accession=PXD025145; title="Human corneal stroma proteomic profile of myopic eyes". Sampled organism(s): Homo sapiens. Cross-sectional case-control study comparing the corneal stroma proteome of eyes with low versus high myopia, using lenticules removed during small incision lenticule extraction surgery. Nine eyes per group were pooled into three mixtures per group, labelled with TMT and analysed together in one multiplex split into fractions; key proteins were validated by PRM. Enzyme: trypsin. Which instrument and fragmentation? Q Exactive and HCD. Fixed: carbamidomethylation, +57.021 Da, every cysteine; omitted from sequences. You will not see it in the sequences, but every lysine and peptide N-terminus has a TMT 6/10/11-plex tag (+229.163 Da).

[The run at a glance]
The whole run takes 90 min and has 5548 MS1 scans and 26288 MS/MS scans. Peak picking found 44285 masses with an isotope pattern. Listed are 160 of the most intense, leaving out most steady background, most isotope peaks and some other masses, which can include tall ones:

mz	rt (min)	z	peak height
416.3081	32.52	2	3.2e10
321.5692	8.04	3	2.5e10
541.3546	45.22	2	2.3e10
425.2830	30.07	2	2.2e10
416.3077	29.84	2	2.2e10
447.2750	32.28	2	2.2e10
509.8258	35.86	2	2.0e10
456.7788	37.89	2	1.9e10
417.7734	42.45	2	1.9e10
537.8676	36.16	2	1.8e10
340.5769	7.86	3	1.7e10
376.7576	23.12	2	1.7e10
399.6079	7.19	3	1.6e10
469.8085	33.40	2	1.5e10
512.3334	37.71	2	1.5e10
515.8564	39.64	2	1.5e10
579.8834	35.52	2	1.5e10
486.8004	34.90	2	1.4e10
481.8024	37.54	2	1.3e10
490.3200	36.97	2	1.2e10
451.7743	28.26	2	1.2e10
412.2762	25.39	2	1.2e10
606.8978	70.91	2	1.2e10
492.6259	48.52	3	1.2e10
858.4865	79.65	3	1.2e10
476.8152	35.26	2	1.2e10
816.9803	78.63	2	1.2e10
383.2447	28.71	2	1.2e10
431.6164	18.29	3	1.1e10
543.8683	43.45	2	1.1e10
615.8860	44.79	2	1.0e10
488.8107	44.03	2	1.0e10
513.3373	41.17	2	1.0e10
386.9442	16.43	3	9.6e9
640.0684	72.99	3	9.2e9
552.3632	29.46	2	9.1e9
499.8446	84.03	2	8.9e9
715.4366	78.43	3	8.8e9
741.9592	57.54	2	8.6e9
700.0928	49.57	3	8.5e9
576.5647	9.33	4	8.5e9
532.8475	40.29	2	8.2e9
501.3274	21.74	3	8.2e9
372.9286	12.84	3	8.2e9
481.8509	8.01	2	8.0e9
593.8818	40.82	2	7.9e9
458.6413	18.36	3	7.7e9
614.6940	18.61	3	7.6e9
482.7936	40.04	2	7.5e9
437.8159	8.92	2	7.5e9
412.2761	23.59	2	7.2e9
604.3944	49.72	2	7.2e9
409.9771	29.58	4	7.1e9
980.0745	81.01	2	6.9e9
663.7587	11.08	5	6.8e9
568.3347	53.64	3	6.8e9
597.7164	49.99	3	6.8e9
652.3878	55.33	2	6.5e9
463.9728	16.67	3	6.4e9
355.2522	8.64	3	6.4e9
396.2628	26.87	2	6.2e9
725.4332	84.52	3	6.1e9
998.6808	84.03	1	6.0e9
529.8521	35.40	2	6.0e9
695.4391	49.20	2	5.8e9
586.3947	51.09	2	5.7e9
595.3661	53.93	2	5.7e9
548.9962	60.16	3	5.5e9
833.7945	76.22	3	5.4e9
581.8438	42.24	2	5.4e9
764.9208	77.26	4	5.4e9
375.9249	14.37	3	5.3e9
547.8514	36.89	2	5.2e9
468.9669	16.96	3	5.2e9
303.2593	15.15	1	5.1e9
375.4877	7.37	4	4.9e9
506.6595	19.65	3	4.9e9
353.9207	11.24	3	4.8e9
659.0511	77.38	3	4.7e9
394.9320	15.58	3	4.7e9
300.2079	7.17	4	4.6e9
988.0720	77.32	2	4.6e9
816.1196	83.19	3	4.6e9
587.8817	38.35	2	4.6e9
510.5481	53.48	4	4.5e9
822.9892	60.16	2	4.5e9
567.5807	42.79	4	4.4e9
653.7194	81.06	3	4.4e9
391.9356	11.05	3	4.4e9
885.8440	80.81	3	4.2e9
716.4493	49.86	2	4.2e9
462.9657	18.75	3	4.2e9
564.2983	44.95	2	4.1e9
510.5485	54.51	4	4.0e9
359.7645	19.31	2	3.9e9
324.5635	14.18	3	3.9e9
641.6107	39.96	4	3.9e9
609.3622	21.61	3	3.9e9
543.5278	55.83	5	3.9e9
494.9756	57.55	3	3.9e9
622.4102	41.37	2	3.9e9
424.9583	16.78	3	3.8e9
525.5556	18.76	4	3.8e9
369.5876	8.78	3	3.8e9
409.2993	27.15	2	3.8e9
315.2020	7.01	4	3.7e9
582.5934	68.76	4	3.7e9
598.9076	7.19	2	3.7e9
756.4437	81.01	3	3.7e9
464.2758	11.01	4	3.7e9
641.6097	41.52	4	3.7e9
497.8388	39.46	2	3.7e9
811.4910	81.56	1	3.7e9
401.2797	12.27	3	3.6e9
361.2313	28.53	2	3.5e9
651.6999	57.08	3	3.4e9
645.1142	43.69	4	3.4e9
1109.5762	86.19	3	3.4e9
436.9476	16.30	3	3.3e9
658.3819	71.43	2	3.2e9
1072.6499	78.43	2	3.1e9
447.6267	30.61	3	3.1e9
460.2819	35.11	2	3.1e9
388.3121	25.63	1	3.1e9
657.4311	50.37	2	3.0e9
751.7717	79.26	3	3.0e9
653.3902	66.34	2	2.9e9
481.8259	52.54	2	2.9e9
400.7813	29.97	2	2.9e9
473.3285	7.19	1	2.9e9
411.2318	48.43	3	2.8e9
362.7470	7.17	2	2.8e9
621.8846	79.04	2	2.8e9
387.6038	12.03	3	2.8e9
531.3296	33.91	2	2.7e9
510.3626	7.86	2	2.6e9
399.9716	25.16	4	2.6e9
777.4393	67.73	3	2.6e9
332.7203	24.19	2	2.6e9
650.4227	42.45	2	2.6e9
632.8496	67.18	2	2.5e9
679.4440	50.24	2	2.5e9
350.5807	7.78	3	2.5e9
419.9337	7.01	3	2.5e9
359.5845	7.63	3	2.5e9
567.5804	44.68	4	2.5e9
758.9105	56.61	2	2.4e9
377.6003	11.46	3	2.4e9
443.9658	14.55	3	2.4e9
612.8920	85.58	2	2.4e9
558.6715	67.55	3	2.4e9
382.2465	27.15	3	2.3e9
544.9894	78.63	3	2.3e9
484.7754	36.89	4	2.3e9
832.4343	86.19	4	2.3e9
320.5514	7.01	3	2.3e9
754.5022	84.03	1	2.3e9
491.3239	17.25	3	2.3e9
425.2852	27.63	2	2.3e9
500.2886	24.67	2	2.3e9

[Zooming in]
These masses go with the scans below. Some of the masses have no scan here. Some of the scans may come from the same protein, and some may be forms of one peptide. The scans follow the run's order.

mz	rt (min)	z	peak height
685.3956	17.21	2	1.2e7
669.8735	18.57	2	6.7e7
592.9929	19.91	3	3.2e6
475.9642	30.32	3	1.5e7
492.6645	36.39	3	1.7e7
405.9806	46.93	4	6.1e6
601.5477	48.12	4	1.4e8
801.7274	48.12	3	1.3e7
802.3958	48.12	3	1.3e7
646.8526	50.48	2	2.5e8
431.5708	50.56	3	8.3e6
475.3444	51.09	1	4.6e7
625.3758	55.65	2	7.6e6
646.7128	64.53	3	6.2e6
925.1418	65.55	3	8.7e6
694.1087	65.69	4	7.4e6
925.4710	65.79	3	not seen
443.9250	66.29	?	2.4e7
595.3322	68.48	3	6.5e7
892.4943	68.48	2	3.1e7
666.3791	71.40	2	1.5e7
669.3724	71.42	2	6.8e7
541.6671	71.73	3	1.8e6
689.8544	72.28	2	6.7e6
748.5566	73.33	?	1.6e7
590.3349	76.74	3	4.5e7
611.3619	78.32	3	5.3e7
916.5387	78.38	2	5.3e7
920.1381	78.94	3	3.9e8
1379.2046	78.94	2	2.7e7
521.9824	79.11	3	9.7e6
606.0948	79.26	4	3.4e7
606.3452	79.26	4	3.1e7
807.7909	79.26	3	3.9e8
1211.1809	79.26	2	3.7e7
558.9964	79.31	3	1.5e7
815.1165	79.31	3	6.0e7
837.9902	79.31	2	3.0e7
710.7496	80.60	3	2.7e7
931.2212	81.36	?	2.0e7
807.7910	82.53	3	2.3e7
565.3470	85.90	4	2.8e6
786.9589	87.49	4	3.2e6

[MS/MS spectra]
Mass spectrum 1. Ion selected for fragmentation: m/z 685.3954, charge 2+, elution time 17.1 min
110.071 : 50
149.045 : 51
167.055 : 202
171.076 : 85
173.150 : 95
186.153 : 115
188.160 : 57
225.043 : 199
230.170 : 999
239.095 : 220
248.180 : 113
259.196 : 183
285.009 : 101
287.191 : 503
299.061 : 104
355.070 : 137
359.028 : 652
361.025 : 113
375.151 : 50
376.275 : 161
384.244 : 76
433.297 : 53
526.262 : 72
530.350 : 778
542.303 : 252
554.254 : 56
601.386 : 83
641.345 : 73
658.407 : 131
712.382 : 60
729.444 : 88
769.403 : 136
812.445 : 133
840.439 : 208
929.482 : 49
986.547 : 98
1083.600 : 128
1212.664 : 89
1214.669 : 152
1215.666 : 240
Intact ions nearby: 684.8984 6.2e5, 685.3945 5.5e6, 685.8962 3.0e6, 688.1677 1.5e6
Peptide matches:
- GPP(ox)GSAGAPGK	favoured
Labelled peaks: whole tag (230.17) | y3 (530.35) | b1 (287.19) | y10^2 (542.30) | b8 (840.44) | a1 (259.20) | y1 (376.28) | b7 (769.40) | a8 (812.45) | y5 (658.41) | y10 (1083.60) | y9 (986.55) | y6 (729.44) | int. P(ox)G (171.08) | y4 (601.39) | b2 (384.24) | b5 (641.35) | b6 (712.38) | y2 (433.30)

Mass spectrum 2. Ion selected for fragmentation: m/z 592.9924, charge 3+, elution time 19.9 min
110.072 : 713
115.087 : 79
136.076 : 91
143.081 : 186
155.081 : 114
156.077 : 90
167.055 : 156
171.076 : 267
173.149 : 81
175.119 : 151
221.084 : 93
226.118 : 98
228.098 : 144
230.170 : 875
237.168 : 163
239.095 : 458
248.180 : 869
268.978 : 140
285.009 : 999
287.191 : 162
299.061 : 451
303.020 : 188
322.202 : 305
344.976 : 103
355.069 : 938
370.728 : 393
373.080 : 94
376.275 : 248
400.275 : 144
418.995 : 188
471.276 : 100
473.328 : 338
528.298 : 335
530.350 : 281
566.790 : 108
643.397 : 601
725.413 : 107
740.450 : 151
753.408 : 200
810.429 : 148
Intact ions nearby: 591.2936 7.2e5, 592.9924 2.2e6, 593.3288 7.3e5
Peptide matches:
- GPSGPQGP(ox)GGPP(ox)GPK	favoured
Labelled peaks: whole tag (230.17) | y4 (643.40) | y5^2 (370.73) | y2 (473.33) | b4 (528.30) | y4^2 (322.20) | y3 (530.35) | y1 (376.28) | b6 (753.41) | y2^2 (237.17) | b1 (287.19) | y5 (740.45) | b7 (810.43) | int. GP(ox)G (228.10) | a6 (725.41) | b3 (471.28)

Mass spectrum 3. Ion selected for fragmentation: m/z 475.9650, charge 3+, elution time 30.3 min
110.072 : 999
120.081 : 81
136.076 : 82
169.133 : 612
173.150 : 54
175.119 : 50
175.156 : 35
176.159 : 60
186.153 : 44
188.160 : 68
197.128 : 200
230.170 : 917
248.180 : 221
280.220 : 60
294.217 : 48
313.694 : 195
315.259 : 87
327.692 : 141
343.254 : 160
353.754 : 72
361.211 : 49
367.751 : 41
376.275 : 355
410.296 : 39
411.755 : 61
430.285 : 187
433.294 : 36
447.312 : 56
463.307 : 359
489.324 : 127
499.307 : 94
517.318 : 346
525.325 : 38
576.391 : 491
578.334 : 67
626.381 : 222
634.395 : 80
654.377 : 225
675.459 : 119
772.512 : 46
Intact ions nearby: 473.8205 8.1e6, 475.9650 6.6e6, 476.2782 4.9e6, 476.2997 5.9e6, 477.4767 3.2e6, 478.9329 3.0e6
Peptide matches:
- LSSHPVLSK	secure
Labelled peaks: immonium H (110.07) | whole tag (230.17) | int. PV-CO (169.13) | y3 (576.39) | y2 (463.31) | y1 (376.28) | b3 (517.32) | b4 (654.38) | a4 (626.38) | int. PV (197.13) | b2 (430.29) | b1 (343.25) | b4^2 (327.69) | a3 (489.32) | y4 (675.46) | b3-H2O (499.31) | a1 (315.26) | y5 (772.51)

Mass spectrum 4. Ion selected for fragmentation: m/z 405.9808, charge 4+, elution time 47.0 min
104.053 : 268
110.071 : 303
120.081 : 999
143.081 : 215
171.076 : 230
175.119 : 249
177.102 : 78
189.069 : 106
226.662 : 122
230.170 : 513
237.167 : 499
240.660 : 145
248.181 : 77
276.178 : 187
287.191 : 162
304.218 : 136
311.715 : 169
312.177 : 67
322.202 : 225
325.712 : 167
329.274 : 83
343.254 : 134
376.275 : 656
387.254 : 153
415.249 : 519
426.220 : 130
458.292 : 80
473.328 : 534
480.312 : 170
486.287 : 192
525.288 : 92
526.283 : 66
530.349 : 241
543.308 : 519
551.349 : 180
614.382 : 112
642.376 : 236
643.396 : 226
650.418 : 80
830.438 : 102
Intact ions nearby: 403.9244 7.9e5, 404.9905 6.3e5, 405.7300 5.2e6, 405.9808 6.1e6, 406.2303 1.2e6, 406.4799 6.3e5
Peptide matches:
- GQAGVMGFP(ox)GPK as its M+1 isotope	secure
Labelled peaks: immonium F (120.08) | y1 (376.28) | y2 (473.33) | b2 (415.25) | b4 (543.31) | whole tag (230.17) | y2^2 (237.17) | immonium M (104.05) | y3 (530.35) | b5 (642.38) | int. P(ox)G (171.08) | y4 (643.40) | y4^2 (322.20) | int. P(ox)G-CO (143.08) | b3 (486.29) | b1 (287.19) | a2 (387.25) | a5 (614.38) | int. MG (189.07) | b7 (830.44) | a3 (458.29) | b4-NH3 (526.28)

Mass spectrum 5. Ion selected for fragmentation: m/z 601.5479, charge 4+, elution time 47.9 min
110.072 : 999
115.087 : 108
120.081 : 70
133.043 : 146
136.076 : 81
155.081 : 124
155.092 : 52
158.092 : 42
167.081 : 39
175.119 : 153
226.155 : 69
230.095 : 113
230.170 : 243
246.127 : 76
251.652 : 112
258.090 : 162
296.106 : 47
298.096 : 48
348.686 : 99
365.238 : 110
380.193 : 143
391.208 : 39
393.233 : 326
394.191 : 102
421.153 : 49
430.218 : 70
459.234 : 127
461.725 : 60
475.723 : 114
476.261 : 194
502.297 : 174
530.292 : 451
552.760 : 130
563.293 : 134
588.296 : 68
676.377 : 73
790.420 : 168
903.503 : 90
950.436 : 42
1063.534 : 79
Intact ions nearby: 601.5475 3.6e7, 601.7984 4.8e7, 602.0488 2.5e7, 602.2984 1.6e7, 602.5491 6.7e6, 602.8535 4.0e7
Peptide matches:
- YHPCYPGVHCINLSPGFR	secure
Labelled peaks: immonium H (110.07) | b2 (530.29) | b1 (393.23) | whole tag (230.17) | y4 (476.26) | a2 (502.30) | y7 (790.42) | int. PC (258.09) | y1 (175.12) | immonium C(cam) (133.04) | y5 (563.29) | b7^2 (552.76) | y4-NH3 (459.23) | int. PG (155.08) | b5^2 (475.72) | int. PC-CO (230.10) | a1 (365.24) | b4^2 (394.19) | y8 (903.50) | immonium Y (136.08) | y9 (1063.53) | y6 (676.38) | immonium F (120.08) | int. PCY (421.15) | int. HC (298.10) | b5 (950.44) | y1-NH3 (158.09) | int. PGVH (391.21)

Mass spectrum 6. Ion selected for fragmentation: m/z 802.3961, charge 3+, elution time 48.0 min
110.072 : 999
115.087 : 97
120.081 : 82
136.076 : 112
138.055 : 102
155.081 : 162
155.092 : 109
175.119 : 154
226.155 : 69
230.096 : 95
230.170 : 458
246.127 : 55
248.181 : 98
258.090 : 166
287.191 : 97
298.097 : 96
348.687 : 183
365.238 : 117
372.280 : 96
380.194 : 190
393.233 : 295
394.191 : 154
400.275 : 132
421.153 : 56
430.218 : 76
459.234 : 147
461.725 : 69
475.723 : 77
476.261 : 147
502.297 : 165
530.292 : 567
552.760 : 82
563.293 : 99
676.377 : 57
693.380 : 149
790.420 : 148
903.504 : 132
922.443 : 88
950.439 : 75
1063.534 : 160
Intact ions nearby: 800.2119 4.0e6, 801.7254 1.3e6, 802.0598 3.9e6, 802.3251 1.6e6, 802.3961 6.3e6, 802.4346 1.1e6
Peptide matches:
- YHPCYPGVHCINLSPGFR as its M+2 isotope	secure
Labelled peaks: immonium H (110.07) | b2 (530.29) | whole tag (230.17) | b1 (393.23) | int. PC (258.09) | a2 (502.30) | int. PG (155.08) | y9 (1063.53) | y1 (175.12) | b4^2 (394.19) | y7 (790.42) | y4-NH3 (459.23) | y4 (476.26) | y8 (903.50) | a1 (365.24) | immonium Y (136.08) | y5 (563.29) | int. HC (298.10) | int. PC-CO (230.10) | a5 (922.44) | b7^2 (552.76) | immonium F (120.08) | b5^2 (475.72) | b5 (950.44) | y6 (676.38) | int. PCY (421.15)

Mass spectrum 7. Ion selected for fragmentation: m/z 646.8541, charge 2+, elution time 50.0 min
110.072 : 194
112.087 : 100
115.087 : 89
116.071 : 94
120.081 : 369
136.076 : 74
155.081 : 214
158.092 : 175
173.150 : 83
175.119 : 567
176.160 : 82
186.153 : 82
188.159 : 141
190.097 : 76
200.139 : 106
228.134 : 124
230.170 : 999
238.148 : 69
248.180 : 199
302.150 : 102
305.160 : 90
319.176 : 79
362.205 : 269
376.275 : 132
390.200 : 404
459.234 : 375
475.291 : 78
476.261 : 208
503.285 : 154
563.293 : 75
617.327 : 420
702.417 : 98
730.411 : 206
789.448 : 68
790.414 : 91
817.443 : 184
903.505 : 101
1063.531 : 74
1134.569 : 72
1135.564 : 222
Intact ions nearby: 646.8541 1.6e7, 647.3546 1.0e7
Relative to scan 5, this peptide measures about 1110.47 Da lighter. Recurring here: that scan's y1, y4, y5, y7 and y8.
Peptide matches:
- CINLSPGFR	secure
Labelled peaks: whole tag (230.17) | y1 (175.12) | b3 (617.33) | b1 (390.20) | y4-NH3 (459.23) | immonium F (120.08) | a1 (362.21) | int. PG (155.08) | y4 (476.26) | b4 (730.41) | b5 (817.44) | y1-NH3 (158.09) | b2 (503.29) | int. IN (228.13) | int. IN-CO (200.14) | int. PGF (302.15) | y8 (903.51) | immonium R-NH3 (112.09) | a4 (702.42) | y7 (790.41) | y2-NH3 (305.16) | a2 (475.29) | y5 (563.29) | a5 (789.45)

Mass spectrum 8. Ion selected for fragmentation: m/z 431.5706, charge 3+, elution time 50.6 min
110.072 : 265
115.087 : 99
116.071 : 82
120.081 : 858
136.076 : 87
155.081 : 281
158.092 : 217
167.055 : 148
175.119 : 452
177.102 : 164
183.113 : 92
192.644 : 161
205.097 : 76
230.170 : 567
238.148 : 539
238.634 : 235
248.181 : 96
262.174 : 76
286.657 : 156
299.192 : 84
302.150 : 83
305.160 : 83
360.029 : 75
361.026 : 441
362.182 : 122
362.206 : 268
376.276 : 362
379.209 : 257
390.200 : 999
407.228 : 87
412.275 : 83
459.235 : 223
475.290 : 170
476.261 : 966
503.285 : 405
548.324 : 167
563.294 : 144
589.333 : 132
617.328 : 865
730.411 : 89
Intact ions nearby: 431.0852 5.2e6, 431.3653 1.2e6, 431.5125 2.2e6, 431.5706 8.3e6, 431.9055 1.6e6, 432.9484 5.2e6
Same neutral mass as scan 7, at another charge. Recurring here: that scan's b1, b2, b3, b4, y1, y4 and y5.
Peptide matches:
- CINLSPGFR	secure
Labelled peaks: b1 (390.20) | y4 (476.26) | b3 (617.33) | immonium F (120.08) | whole tag (230.17) | y1 (175.12) | b2 (503.29) | int. PG (155.08) | a1 (362.21) | y3 (379.21) | y4^2 (238.63) | y4-NH3 (459.24) | y1-NH3 (158.09) | a2 (475.29) | int. GF-CO (177.10) | y5 (563.29) | a3 (589.33) | y3-NH3 (362.18) | b4 (730.41) | int. PGF (302.15) | y2-NH3 (305.16) | int. GF (205.10)

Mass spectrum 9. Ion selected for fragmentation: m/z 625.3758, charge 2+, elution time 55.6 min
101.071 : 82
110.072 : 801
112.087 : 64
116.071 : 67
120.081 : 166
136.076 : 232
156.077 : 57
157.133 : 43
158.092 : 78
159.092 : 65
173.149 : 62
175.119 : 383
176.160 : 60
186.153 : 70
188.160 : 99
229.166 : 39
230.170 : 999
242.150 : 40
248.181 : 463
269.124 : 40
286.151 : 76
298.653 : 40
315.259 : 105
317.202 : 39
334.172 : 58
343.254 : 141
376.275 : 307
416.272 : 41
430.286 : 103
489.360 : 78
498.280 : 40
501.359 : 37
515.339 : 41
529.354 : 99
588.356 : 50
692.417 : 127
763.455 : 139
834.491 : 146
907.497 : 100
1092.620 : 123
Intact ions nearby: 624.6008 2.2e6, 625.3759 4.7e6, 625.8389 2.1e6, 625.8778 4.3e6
Peptide matches:
- LSVYAALQR	secure
Labelled peaks: whole tag (230.17) | y1 (175.12) | immonium Y (136.08) | b6 (834.49) | b1 (343.25) | b5 (763.46) | b4 (692.42) | a1 (315.26) | b2 (430.29) | y8 (907.50) | b3 (529.35) | immonium Q (101.07) | y1-NH3 (158.09) | y2-NH3 (286.15) | immonium R-NH3 (112.09) | a3 (501.36)

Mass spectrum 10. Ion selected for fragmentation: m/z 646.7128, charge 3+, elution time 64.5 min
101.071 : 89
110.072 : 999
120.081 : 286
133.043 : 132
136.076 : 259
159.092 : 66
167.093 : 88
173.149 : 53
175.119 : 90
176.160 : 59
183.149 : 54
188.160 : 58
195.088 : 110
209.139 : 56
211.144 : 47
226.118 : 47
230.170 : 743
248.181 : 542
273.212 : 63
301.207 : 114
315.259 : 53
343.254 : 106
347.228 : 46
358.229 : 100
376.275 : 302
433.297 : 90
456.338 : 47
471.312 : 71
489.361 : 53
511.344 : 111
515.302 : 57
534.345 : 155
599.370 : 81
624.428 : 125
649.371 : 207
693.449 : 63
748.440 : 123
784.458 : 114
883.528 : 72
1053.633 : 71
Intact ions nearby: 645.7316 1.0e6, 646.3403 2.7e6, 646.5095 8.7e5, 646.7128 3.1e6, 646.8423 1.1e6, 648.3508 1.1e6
Peptide matches:
- APIICVLGHVDTGK	secure
Labelled peaks: immonium H (110.07) | whole tag (230.17) | y1 (376.28) | y4 (649.37) | y3 (534.35) | immonium C(cam) (133.04) | b4 (624.43) | y5 (748.44) | b5 (784.46) | b1 (301.21) | b3 (511.34) | int. GH (195.09) | y2 (433.30) | int. GH-CO (167.09) | b6 (883.53) | b8 (1053.63) | a1 (273.21) | int. PI-CO (183.15) | int. PI (211.14)

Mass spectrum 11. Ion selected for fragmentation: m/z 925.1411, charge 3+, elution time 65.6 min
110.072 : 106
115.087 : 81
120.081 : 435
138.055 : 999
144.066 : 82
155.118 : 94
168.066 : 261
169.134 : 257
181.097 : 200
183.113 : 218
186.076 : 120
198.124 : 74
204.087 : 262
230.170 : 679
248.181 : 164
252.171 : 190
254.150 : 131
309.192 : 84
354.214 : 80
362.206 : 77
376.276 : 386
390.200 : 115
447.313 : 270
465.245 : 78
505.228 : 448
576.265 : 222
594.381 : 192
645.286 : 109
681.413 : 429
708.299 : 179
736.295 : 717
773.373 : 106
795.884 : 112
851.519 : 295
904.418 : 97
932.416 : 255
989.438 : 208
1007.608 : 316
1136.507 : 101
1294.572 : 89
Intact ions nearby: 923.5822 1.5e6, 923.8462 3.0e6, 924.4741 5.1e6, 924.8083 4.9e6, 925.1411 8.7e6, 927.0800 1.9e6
Peptide matches:
- CDACPVGFTGPM(ox)VQGVGISFAK as its M+1 isotope	favoured
- CDACPVGFTGP(ox)MVQGVGISFAK as its M+1 isotope	outside chance
Labelled peaks, assuming the first: b4 (736.30) | whole tag (230.17) | b2 (505.23) | immonium F (120.08) | y4 (681.41) | y1 (376.28) | y8 (1007.61) | y6 (851.52) | y2 (447.31) | b6 (932.42) | b3 (576.27) | b7 (989.44) | y3 (594.38) | a4 (708.30) | int. PVG (254.15) | b1 (390.20) | b8 (1136.51) | a6 (904.42) | b10 (1294.57) | a1 (362.21)

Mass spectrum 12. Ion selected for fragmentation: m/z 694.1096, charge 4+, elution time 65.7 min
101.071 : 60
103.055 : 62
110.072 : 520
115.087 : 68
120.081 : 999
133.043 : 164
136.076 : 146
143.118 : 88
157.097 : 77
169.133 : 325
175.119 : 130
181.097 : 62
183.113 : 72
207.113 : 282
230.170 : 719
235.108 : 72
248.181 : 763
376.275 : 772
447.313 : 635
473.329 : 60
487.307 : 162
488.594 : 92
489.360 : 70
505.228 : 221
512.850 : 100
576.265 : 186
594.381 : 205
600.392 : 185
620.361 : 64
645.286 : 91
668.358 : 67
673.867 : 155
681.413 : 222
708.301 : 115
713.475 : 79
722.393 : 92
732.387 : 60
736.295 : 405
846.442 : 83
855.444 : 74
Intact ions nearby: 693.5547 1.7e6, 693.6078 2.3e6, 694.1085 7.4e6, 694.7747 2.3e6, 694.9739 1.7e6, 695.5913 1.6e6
Peptide matches:
- CDACPVGFTGPM(ox)VQGVGISFAK as its M+1 isotope	uncertain
- CDACP(ox)VGFTGPMVQGVGISFAK as its M+1 isotope	outside chance
- CDACPVGFTGP(ox)MVQGVGISFAK as its M+1 isotope	outside chance
Labelled peaks, assuming the first: immonium F (120.08) | y1 (376.28) | whole tag (230.17) | y2 (447.31) | b4 (736.30) | int. SF-CO (207.11) | y4 (681.41) | b2 (505.23) | y3 (594.38) | b3 (576.27) | immonium C(cam) (133.04) | a4 (708.30) | int. VG (157.10) | int. SF (235.11) | immonium Q (101.07)

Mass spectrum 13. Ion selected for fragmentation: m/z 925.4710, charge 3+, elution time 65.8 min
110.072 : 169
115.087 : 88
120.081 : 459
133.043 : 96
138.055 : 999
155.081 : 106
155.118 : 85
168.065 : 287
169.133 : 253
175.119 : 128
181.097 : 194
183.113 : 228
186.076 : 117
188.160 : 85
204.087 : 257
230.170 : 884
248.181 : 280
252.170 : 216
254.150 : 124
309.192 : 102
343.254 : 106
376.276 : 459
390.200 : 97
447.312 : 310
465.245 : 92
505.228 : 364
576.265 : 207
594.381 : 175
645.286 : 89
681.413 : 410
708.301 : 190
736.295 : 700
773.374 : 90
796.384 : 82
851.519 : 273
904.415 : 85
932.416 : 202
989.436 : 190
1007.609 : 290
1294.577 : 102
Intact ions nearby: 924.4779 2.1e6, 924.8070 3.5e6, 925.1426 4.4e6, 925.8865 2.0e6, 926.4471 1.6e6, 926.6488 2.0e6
Peptide matches:
- CDACPVGFTGPM(ox)VQGVGISFAK as its M+2 isotope	favoured
- CDACPVGFTGP(ox)MVQGVGISFAK as its M+2 isotope	outside chance
Labelled peaks, assuming the first: whole tag (230.17) | b4 (736.30) | y1 (376.28) | immonium F (120.08) | y4 (681.41) | b2 (505.23) | y2 (447.31) | y8 (1007.61) | y6 (851.52) | b3 (576.27) | b6 (932.42) | a4 (708.30) | b7 (989.44) | y3 (594.38) | int. PVG (254.15) | int. GP (155.08) | b10 (1294.58) | b1 (390.20) | immonium C(cam) (133.04)

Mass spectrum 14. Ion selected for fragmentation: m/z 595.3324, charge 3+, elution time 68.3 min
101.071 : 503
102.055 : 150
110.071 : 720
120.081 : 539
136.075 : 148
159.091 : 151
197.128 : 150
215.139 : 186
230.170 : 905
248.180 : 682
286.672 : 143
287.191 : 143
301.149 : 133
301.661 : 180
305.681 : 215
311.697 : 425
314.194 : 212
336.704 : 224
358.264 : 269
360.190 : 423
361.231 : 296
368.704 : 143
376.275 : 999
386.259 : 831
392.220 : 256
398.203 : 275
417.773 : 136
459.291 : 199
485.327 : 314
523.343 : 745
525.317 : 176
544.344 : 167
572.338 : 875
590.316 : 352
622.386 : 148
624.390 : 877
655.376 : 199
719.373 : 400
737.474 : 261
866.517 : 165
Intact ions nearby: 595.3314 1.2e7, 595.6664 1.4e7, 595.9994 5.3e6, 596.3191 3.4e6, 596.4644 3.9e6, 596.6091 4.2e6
Peptide matches:
- GVWM(ox)QAEITFK	secure
Labelled peaks: y1 (376.28) | whole tag (230.17) | y3 (624.39) | b3 (572.34) | b2 (386.26) | y2 (523.34) | immonium F (120.08) | immonium Q (101.07) | b4 (719.37) | a2 (358.26) | y4 (737.47) | b4-CH4SO (655.38) | int. IT (215.14) | a3 (544.34) | y5 (866.52) | immonium W (159.09) | immonium E (102.06) | int. IT-H2O (197.13) | b1 (287.19)

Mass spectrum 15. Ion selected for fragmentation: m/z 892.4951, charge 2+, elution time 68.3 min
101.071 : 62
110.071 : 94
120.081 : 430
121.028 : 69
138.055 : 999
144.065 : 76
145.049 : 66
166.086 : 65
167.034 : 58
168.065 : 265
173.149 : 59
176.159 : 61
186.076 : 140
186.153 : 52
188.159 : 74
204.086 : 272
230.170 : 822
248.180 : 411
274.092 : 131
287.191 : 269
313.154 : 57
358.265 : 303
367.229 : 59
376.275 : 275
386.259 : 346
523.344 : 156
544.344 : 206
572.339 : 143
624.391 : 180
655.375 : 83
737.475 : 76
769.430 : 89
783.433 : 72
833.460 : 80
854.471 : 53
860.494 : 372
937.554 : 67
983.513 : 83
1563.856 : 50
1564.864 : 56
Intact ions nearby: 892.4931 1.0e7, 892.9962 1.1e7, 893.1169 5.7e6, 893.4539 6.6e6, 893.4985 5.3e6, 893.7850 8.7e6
The same neutral mass as scan 14, at another charge and at about the same time. The peaks in common include that scan's b1, b2, b3, y1, y2, y3 and y4.
Peptide matches:
- GVWM(ox)QAEITFK	secure
Labelled peaks: whole tag (230.17) | immonium F (120.08) | parent-CH4SO^2 (860.49) | b2 (386.26) | a2 (358.27) | y1 (376.28) | b1 (287.19) | a3 (544.34) | y3 (624.39) | y2 (523.34) | b3 (572.34) | b7-CH4SO (983.51) | b4-CH4SO (655.38) | y4 (737.48) | b5-CH4SO (783.43) | y6 (937.55) | immonium Q (101.07) | b6-CH4SO (854.47)

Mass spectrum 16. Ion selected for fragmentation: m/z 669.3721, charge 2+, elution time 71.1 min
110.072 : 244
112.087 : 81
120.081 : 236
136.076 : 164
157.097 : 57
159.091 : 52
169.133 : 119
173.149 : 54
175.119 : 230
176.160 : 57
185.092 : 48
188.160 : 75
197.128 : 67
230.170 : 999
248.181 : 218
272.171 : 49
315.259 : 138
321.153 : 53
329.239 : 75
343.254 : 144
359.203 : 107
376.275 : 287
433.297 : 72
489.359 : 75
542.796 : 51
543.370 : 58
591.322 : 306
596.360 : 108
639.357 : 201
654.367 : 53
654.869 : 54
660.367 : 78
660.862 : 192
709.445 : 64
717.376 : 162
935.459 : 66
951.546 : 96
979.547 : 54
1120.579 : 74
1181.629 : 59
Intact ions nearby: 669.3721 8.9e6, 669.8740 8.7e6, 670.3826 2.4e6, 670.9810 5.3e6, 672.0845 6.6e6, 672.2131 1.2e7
Peptide matches:
- IWSVLESPR, carrying a sodium ion in place of a proton (+21.982 Da) at an undetermined site	uncertain
Labelled peaks: whole tag (230.17) | y1 (175.12) | parent-NH3^2 (660.86) | b1 (343.25) | a1 (315.26) | y3 (359.20) | a6 (951.55) | immonium R-NH3 (112.09) | parent-H2O^2 (660.37) | b6 (979.55) | immonium W (159.09) | y2 (272.17)

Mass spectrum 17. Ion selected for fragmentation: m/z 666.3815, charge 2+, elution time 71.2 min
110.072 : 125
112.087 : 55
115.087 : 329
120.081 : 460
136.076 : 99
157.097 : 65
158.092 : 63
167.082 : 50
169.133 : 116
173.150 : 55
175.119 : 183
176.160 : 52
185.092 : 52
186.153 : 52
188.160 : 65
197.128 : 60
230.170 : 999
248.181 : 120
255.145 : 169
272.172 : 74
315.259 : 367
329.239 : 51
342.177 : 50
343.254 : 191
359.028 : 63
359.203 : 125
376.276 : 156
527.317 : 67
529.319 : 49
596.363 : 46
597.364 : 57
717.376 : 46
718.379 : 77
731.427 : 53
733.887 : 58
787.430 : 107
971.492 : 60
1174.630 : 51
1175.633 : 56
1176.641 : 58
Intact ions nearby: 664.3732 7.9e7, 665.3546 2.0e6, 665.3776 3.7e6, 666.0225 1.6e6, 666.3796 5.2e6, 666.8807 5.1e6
Peptide matches:
- IW(ox)SVLESPR	probable
Labelled peaks: whole tag (230.17) | a1 (315.26) | b1 (343.25) | y1 (175.12) | y2-NH3 (255.15) | y3 (359.20) | y7 (787.43) | y2 (272.17) | b2-H2O (527.32) | y1-NH3 (158.09) | y8-H2O (971.49) | immonium R-NH3 (112.09) | b4 (731.43) | y3-NH3 (342.18)

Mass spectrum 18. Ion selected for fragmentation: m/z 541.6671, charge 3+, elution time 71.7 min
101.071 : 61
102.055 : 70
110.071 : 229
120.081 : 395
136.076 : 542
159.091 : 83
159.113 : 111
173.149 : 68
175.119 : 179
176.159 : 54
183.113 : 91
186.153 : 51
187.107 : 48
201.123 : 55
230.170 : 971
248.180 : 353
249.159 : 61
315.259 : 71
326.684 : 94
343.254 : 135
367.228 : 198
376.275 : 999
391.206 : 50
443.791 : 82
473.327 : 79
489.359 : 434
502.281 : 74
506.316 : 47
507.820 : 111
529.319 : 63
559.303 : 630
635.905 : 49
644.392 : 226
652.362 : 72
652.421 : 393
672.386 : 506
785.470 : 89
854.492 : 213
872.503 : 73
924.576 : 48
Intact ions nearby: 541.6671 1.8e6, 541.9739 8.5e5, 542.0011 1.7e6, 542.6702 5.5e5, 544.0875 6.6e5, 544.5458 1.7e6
Peptide matches:
- GGGTGLLSVYLK	secure
Labelled peaks: y1 (376.28) | whole tag (230.17) | b5 (559.30) | immonium Y (136.08) | b6 (672.39) | y2 (489.36) | y3 (652.42) | a6 (644.39) | b8-H2O (854.49) | int. SV-CO (159.11) | int. LS-H2O (183.11) | b7 (785.47) | b4 (502.28) | b8 (872.50) | int. LS (201.12) | int. SV (187.11)

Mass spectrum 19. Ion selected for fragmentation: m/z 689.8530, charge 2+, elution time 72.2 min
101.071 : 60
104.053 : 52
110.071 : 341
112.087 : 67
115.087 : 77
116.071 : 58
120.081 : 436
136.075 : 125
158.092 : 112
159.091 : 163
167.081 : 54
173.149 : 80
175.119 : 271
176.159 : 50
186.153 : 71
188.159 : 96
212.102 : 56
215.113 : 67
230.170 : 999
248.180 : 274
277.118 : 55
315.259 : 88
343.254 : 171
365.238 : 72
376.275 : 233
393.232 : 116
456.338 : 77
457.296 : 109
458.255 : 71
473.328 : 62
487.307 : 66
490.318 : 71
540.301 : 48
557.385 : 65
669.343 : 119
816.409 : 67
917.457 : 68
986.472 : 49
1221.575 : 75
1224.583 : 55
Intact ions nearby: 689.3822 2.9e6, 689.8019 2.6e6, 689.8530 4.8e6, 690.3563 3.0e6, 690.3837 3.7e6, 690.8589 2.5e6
Peptide matches:
- YFEFTVMGR	secure
Labelled peaks: whole tag (230.17) | immonium F (120.08) | y1 (175.12) | immonium Y (136.08) | b3 (669.34) | b1 (393.23) | y1-NH3 (158.09) | a1 (365.24) | b5 (917.46) | b4 (816.41) | immonium R-NH3 (112.09) | y2-NH3 (215.11) | immonium M (104.05) | y8 (986.47) | b2 (540.30)

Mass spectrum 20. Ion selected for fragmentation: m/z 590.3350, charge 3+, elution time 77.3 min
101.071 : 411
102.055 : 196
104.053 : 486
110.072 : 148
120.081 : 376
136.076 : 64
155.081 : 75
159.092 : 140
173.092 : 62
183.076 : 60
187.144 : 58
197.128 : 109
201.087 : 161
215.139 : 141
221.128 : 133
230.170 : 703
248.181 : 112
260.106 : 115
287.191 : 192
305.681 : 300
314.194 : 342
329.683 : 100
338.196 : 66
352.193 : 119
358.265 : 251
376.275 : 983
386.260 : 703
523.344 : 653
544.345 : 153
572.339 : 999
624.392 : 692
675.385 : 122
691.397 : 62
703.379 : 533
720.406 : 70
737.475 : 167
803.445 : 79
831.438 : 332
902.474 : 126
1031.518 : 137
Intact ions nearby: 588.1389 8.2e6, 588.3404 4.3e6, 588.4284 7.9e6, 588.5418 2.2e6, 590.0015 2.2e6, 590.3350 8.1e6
Peptide matches:
- GVWMQAEITFK as its M+1 isotope	secure
Labelled peaks: b3 (572.34) | y1 (376.28) | whole tag (230.17) | b2 (386.26) | y3 (624.39) | y2 (523.34) | b4 (703.38) | immonium M (104.05) | immonium Q (101.07) | immonium F (120.08) | b5 (831.44) | a2 (358.27) | immonium E (102.06) | b1 (287.19) | y4 (737.48) | int. AE (201.09) | a3 (544.35) | int. IT (215.14) | immonium W (159.09) | b7 (1031.52) | b6 (902.47) | a4 (675.39) | int. MQ (260.11) | int. IT-H2O (197.13) | a5 (803.45) | int. AE-CO (173.09) | int. AE-H2O (183.08) | int. IT-CO (187.14)

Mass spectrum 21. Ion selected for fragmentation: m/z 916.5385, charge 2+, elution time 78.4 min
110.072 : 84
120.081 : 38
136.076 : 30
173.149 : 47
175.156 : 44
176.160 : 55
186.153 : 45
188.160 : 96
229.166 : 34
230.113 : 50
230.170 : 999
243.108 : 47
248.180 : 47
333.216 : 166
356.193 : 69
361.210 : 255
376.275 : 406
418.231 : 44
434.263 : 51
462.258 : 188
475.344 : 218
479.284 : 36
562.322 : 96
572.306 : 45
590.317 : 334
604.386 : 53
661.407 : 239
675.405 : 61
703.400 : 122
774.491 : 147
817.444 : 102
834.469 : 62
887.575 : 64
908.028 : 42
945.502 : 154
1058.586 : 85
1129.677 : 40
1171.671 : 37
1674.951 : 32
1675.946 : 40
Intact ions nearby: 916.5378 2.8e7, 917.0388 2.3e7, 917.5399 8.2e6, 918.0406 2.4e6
Peptide matches:
- MTQLNQLLGEVK	secure
Labelled peaks: whole tag (230.17) | y1 (376.28) | b3 (590.32) | b1 (361.21) | y4 (661.41) | y2 (475.34) | b2 (462.26) | a1 (333.22) | b6 (945.50) | y5 (774.49) | b4 (703.40) | b5 (817.44) | a3 (562.32) | b7 (1058.59) | int. QLN (356.19) | y6 (887.58) | a4 (675.41) | y3 (604.39) | a2 (434.26) | int. TQ (230.11) | int. NQ (243.11) | b3-H2O (572.31) | parent-NH3^2 (908.03) | y8 (1129.68) | b8 (1171.67)

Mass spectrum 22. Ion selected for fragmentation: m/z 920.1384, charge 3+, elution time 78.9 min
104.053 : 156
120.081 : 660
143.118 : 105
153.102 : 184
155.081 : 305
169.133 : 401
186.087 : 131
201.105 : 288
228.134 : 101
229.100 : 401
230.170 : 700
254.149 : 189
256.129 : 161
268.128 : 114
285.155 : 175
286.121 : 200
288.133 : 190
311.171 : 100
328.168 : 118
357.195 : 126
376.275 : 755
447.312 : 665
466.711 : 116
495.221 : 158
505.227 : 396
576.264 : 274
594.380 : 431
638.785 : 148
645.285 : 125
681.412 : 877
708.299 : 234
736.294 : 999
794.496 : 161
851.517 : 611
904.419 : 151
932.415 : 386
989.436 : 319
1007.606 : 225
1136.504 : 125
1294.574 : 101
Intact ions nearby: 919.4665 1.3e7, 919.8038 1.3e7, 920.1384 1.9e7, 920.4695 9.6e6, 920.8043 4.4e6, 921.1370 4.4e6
Peptide matches:
- CDACPVGFTGPMVQGVGISFAK as its M+2 isotope	secure
Labelled peaks: b4 (736.29) | y4 (681.41) | y1 (376.28) | whole tag (230.17) | y2 (447.31) | immonium F (120.08) | y6 (851.52) | y3 (594.38) | int. PM (229.10) | b2 (505.23) | b6 (932.42) | b7 (989.44) | int. GP (155.08) | int. PM-CO (201.11) | b3 (576.26) | a4 (708.30) | y8 (1007.61) | int. GPM (286.12) | int. PVG (254.15) | int. VQG (285.16) | int. TGP (256.13) | y5 (794.50) | immonium M (104.05) | a6 (904.42) | int. QG (186.09) | b8 (1136.50) | int. PMV (328.17) | b10 (1294.57) | int. VQ (228.13)

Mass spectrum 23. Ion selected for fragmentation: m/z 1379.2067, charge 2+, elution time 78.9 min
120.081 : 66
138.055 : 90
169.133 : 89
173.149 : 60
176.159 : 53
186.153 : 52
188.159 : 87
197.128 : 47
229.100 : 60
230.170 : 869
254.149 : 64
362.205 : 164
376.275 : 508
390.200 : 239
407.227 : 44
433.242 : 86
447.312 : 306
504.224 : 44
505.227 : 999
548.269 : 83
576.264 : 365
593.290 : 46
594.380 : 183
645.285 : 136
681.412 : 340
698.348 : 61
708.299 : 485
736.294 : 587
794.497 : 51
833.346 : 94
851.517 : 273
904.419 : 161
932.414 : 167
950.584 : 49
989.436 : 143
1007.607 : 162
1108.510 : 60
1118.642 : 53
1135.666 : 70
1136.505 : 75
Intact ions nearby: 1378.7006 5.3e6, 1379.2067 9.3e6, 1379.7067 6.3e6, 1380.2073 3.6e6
Peptide matches:
- CDACPVGFTGPMVQGVGISFAK as its M+1 isotope	secure
Labelled peaks: b2 (505.23) | whole tag (230.17) | b4 (736.29) | y1 (376.28) | a4 (708.30) | b3 (576.26) | y4 (681.41) | y2 (447.31) | y6 (851.52) | b1 (390.20) | y3 (594.38) | b6 (932.41) | a1 (362.21) | y8 (1007.61) | a6 (904.42) | b7 (989.44) | b5 (833.35) | int. PV-CO (169.13) | a3 (548.27) | b8 (1136.51) | y9 (1135.67) | immonium F (120.08) | int. PVG (254.15) | a8 (1108.51) | int. PM (229.10) | y9-NH3 (1118.64) | y5 (794.50) | y7 (950.58) | int. PV (197.13)

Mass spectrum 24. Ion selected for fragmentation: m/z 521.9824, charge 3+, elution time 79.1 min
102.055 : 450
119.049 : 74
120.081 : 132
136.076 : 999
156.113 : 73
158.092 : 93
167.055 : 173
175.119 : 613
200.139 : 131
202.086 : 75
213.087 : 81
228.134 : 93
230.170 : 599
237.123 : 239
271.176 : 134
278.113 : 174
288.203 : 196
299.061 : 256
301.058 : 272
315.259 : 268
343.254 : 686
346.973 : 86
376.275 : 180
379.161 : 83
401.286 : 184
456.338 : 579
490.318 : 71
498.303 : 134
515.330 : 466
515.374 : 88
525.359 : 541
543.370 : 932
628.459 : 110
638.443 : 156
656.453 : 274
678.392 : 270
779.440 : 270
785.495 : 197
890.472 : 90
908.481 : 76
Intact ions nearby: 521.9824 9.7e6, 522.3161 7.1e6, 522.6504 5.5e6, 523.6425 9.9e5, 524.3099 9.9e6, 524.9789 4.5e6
Peptide matches:
- IISLETYNLLR	secure
Labelled peaks: immonium Y (136.08) | b3 (543.37) | b1 (343.25) | y1 (175.12) | whole tag (230.17) | b2 (456.34) | b3-H2O (525.36) | y4 (515.33) | immonium E (102.06) | b4 (656.45) | y6 (779.44) | y5 (678.39) | a1 (315.26) | b5 (785.50) | y2 (288.20) | y3 (401.29) | int. YN (278.11) | b4-H2O (638.44) | y2-NH3 (271.18) | y4-NH3 (498.30) | int. NL-CO (200.14) | a4 (628.46) | int. NL (228.13) | y1-NH3 (158.09) | y7-H2O (890.47) | a3 (515.37) | int. TYN (379.16) | y7 (908.48)

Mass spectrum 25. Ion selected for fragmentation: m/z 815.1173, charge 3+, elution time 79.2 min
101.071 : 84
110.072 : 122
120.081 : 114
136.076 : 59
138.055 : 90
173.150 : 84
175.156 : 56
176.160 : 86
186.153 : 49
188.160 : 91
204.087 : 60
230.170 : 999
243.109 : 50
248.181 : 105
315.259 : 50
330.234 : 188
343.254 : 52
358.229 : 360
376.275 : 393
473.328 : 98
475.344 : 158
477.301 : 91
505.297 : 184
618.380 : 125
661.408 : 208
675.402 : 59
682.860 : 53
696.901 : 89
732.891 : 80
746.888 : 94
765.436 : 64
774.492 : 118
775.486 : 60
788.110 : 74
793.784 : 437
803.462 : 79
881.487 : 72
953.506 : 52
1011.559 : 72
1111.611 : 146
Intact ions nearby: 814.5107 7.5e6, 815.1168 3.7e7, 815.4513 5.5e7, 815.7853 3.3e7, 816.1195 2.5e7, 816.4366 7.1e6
Peptide matches: no reliable match

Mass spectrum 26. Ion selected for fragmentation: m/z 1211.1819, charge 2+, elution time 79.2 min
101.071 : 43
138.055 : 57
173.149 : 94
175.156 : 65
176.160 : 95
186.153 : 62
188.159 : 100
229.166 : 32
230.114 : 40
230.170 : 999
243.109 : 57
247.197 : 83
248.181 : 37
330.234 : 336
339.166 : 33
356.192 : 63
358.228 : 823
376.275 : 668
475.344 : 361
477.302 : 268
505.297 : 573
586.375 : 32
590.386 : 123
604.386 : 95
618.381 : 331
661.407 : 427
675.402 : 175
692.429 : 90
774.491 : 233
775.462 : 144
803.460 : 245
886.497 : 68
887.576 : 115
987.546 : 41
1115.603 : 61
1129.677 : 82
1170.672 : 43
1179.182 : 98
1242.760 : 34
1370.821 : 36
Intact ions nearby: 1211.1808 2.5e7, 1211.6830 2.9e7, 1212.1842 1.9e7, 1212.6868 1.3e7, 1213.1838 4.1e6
Against scan 21, the neutral mass is about 589.29 Da heavier. Shared peaks include scan 21's y1, y2, y3, y4, y5, y6 and y8.
Peptide matches:
- QFLGQM(ox)TQLNQLLGEVK	secure
Labelled peaks: whole tag (230.17) | b1 (358.23) | y1 (376.28) | b2 (505.30) | y4 (661.41) | y2 (475.34) | a1 (330.23) | b3 (618.38) | a2 (477.30) | b5 (803.46) | y5 (774.49) | b4 (675.40) | a5 (775.46) | a3 (590.39) | y6 (887.58) | parent-CH4SO^2 (1179.18) | y3 (604.39) | y8 (1129.68) | b6-CH4SO (886.50) | int. QLN (356.19) | b8-CH4SO (1115.60) | int. NQ (243.11) | immonium Q (101.07) | b7-CH4SO (987.55) | int. TQ (230.11) | y10 (1370.82) | y9 (1242.76) | y3-H2O (586.38)

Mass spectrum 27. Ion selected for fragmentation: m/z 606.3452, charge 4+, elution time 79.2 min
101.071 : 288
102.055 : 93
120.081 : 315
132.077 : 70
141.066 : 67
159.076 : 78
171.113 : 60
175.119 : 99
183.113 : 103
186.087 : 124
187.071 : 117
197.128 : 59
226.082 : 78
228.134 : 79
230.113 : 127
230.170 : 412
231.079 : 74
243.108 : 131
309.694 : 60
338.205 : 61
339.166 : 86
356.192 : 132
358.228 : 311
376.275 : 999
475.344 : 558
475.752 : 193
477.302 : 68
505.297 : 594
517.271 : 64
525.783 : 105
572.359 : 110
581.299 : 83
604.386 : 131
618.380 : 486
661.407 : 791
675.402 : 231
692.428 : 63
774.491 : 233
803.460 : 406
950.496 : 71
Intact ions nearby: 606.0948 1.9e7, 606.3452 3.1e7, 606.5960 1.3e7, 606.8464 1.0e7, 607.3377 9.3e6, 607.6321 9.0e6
Peptide matches:
- QFLGQM(ox)TQLNQLLGEVK as its M+1 isotope	secure
Labelled peaks: y1 (376.28) | y4 (661.41) | b2 (505.30) | y2 (475.34) | b3 (618.38) | whole tag (230.17) | b5 (803.46) | immonium F (120.08) | b1 (358.23) | immonium Q (101.07) | y5 (774.49) | b4 (675.40) | int. QLN (356.19) | y3 (604.39) | int. NQ (243.11) | int. TQ (230.11) | int. GQ (186.09) | int. GE (187.07) | immonium E (102.06) | int. LN (228.13) | int. GE-CO (159.08) | b6 (950.50) | a2 (477.30) | int. LG (171.11)

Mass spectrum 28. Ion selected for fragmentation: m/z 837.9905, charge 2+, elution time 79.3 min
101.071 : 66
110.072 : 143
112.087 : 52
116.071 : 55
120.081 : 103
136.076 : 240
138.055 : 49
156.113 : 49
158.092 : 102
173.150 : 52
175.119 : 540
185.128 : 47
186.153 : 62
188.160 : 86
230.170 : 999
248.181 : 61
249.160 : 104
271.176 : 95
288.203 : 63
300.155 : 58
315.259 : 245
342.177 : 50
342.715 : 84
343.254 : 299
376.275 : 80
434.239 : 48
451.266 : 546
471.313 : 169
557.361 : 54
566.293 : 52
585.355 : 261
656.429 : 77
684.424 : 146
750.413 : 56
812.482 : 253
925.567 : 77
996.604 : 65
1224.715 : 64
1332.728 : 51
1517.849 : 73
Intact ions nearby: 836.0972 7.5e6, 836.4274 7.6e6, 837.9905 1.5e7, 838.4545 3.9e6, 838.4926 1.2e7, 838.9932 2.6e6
Peptide matches:
- LQNVQIALDYLR	secure
Labelled peaks: whole tag (230.17) | y3 (451.27) | y1 (175.12) | b1 (343.25) | b3 (585.36) | b5 (812.48) | a1 (315.26) | immonium Y (136.08) | b2 (471.31) | b4 (684.42) | y1-NH3 (158.09) | y2-NH3 (271.18) | b6 (925.57) | a4 (656.43) | immonium Q (101.07) | b7 (996.60) | b9 (1224.72) | y2 (288.20) | int. ALD (300.16) | y6 (750.41) | a3 (557.36) | immonium R-NH3 (112.09) | y4 (566.29) | y11 (1332.73) | int. QNV (342.18) | y3-NH3 (434.24) | int. IA (185.13)

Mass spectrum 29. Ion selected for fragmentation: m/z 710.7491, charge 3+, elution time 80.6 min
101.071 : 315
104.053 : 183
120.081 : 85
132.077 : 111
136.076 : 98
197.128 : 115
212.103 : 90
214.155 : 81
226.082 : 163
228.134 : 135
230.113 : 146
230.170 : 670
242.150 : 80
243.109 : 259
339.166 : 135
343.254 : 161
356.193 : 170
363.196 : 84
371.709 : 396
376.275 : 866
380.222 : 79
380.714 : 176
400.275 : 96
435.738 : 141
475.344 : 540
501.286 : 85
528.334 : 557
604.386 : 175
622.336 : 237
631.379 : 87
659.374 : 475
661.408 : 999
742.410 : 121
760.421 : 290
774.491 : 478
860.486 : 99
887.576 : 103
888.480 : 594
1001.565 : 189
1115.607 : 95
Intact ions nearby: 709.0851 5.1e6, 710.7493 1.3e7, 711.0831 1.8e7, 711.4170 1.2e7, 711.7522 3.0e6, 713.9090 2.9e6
Compared with scan 21, this peptide measures about 298.16 Da heavier. The peaks in common include scan 21's y1, y2, y3, y4, y5 and y6. Shifted by that mass: scan 21's b1 to 659.37 (b4 here), b2 to 760.42 (b5 here), b3 to 888.48 (b6 here), b4 to 1001.57 (b7 here), b5 to 1115.61 (b8 here).
Peptide matches:
- LGQMTQLNQLLGEVK	secure
Labelled peaks: y4 (661.41) | y1 (376.28) | whole tag (230.17) | b6 (888.48) | b3 (528.33) | y2 (475.34) | y5 (774.49) | b4 (659.37) | immonium Q (101.07) | b5 (760.42) | int. NQ (243.11) | b7 (1001.57) | immonium M (104.05) | y3 (604.39) | int. QLN (356.19) | b1 (343.25) | int. TQ (230.11) | int. LN (228.13) | b5-H2O (742.41) | y6 (887.58) | a6 (860.49) | b2 (400.28) | b8 (1115.61) | int. TQ-H2O (212.10) | a4 (631.38) | int. QL-CO (214.16) | int. QL (242.15)

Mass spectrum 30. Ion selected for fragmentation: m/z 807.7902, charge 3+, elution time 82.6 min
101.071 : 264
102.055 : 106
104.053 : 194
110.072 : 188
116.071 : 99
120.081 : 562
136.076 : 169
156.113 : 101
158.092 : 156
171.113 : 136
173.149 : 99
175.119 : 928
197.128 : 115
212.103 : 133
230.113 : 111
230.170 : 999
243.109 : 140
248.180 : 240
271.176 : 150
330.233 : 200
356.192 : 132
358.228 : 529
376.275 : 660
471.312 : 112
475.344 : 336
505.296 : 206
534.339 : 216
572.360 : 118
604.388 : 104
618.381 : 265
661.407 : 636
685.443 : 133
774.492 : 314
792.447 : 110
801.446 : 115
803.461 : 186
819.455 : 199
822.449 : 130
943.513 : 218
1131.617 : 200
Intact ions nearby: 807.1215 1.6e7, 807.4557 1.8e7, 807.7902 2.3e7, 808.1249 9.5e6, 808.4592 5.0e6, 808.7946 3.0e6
The same neutral mass as scan 26, at another charge, but 3 min later. Recurring here: scan 26's b2, b3, b5, y1, y2, y3, y4 and y5.
Peptide matches:
- QFLGQM(ox)TQLNQLLGEVK	secure
Labelled peaks: whole tag (230.17) | y1 (376.28) | y4 (661.41) | immonium F (120.08) | b1 (358.23) | y2 (475.34) | y5 (774.49) | b3 (618.38) | immonium Q (101.07) | b2 (505.30) | a1 (330.23) | immonium M (104.05) | b5 (803.46) | int. NQ (243.11) | int. LG (171.11) | int. TQ-H2O (212.10) | int. QLN (356.19) | y12-NH3^2 (801.45) | int. TQ (230.11) | immonium E (102.06) | y3 (604.39)

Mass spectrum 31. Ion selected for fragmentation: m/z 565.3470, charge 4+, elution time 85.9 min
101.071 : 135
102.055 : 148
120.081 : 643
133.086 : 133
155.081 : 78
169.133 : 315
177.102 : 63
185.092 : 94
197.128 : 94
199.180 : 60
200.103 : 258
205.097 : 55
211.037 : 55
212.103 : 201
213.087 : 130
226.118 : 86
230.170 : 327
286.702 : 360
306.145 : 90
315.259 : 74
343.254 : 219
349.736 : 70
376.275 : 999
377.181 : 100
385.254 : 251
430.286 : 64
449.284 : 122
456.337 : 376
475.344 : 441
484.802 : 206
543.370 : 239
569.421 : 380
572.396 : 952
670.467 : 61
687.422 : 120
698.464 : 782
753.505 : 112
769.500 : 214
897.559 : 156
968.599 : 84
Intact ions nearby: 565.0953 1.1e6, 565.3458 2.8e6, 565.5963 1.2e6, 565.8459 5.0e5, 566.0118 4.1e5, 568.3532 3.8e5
Peptide matches:
- LLLEAQAATGFLLDPVK as its M+1 isotope	secure
Labelled peaks: y1 (376.28) | y3 (572.40) | b4 (698.46) | immonium F (120.08) | y2 (475.34) | b3 (569.42) | b2 (456.34) | y3^2 (286.70) | whole tag (230.17) | int. PV-CO (169.13) | int. AQ (200.10) | b1 (343.25) | b5 (769.50) | b6 (897.56) | immonium E (102.06) | immonium Q (101.07) | int. DP (213.09) | y4 (687.42) | int. ATGF (377.18) | int. PV (197.13) | int. DP-CO (185.09) | int. TGF (306.15) | b7 (968.60) | a1 (315.26) | int. GF-CO (177.10) | a4 (670.47) | int. GF (205.10)

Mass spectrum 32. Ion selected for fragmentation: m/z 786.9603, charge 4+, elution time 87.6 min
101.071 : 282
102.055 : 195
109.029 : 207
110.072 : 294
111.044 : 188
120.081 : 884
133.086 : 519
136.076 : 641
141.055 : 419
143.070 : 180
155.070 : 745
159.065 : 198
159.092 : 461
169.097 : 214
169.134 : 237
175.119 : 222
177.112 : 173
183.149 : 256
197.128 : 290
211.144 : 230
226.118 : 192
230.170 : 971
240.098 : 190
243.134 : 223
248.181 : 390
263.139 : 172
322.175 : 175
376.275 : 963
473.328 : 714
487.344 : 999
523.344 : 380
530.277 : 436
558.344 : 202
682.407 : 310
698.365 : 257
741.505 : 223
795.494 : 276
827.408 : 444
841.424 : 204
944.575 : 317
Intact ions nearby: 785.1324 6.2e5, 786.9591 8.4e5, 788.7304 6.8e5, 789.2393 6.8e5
Peptide matches:
- LNPGALLPVLTDPALNDLYVISTFK as its M+2 isotope	uncertain
Labelled peaks: whole tag (230.17) | y1 (376.28) | immonium F (120.08) | immonium Y (136.08) | y2 (523.34) | b5 (682.41) | b6 (795.49) | int. PGA (226.12)

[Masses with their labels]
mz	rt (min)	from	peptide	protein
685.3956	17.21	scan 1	GPP(ox)GSAGAPGK (uncertain)	COL1A1, if the peptide is right
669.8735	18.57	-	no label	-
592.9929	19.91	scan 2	GPSGPQGP(ox)GGPP(ox)GPK (uncertain)	COL1A1, if the peptide is right
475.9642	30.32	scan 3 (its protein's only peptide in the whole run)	LSSHPVLSK	SNX5 (rests on one peptide)
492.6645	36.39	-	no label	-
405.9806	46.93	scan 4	GQAGVMGFP(ox)GPK as its M+1 isotope	COL1A1
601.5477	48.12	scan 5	YHPCYPGVHCINLSPGFR	THBS4
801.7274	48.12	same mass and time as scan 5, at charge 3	YHPCYPGVHCINLSPGFR	THBS4
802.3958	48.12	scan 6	YHPCYPGVHCINLSPGFR as its M+2 isotope	THBS4
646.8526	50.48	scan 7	CINLSPGFR	THBS4
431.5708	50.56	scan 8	CINLSPGFR	THBS4
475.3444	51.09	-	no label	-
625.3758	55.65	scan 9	LSVYAALQR	PLEC
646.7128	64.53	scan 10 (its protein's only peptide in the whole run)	APIICVLGHVDTGK	EIF5B (rests on one peptide)
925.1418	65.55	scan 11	CDACPVGFTGPM(ox)VQGVGISFAK as its M+1 isotope (site uncertain)	THBS4
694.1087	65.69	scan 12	CDACPVGFTGPM(ox)VQGVGISFAK as its M+1 isotope (site uncertain)	THBS4
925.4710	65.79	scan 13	CDACPVGFTGPM(ox)VQGVGISFAK as its M+2 isotope (site uncertain)	THBS4
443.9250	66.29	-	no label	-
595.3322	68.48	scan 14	GVWM(ox)QAEITFK	MAMDC2
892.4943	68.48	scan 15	GVWM(ox)QAEITFK	MAMDC2
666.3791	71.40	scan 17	IW(ox)SVLESPR	MAMDC2
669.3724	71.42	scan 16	IWSVLESPR + a sodium ion in place of a proton (+21.982 Da) (site open) (uncertain)	MAMDC2, if the peptide is right
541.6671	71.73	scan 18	GGGTGLLSVYLK	MAMDC2
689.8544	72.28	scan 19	YFEFTVMGR	THBS4
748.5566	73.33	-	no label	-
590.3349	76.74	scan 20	GVWMQAEITFK as its M+1 isotope	MAMDC2
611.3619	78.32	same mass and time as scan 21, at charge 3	MTQLNQLLGEVK	THBS4
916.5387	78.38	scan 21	MTQLNQLLGEVK	THBS4
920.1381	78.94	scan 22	CDACPVGFTGPMVQGVGISFAK as its M+2 isotope	THBS4
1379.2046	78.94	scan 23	CDACPVGFTGPMVQGVGISFAK as its M+1 isotope	THBS4
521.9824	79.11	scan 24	IISLETYNLLR	PLEC
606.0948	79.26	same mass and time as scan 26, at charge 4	QFLGQM(ox)TQLNQLLGEVK	THBS4
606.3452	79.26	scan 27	QFLGQM(ox)TQLNQLLGEVK as its M+1 isotope	THBS4
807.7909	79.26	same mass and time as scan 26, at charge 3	QFLGQM(ox)TQLNQLLGEVK	THBS4
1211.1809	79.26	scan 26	QFLGQM(ox)TQLNQLLGEVK	THBS4
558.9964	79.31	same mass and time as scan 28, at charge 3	LQNVQIALDYLR	PLEC
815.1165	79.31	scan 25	no label	-
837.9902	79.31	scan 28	LQNVQIALDYLR	PLEC
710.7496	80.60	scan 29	LGQMTQLNQLLGEVK	THBS4
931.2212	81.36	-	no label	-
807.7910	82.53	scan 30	QFLGQM(ox)TQLNQLLGEVK	THBS4
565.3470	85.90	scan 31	LLLEAQAATGFLLDPVK as its M+1 isotope	PLEC
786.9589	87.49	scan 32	LNPGALLPVLTDPALNDLYVISTFK as its M+2 isotope (uncertain)	THBS4, if the peptide is right

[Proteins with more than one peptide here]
- Scans 5, 6, 7, 8, 11, 12, 13, 19, 21, 22, 23, 26, 27, 29 and 30: 7 peptides of Thrombospondin-4 (THBS4, P35443). These scans cover residues 86-94, 222-238 and 332-371 of its 961 residues. Scan 32 may belong here too.
- Scans 9, 24, 28 and 31: 4 peptides of Plectin (PLEC, Q15149). These scans cover residues 237-248, 2847-2855, 3794-3804 and 3859-3875 of its 4684 residues.
- Scans 14, 15, 17, 18 and 20: 3 peptides of MAM domain-containing protein 2 (MAMDC2, Q7Z304). These scans cover residues 443-462 and 591-602 of its 686 residues. Scan 16 may belong here too.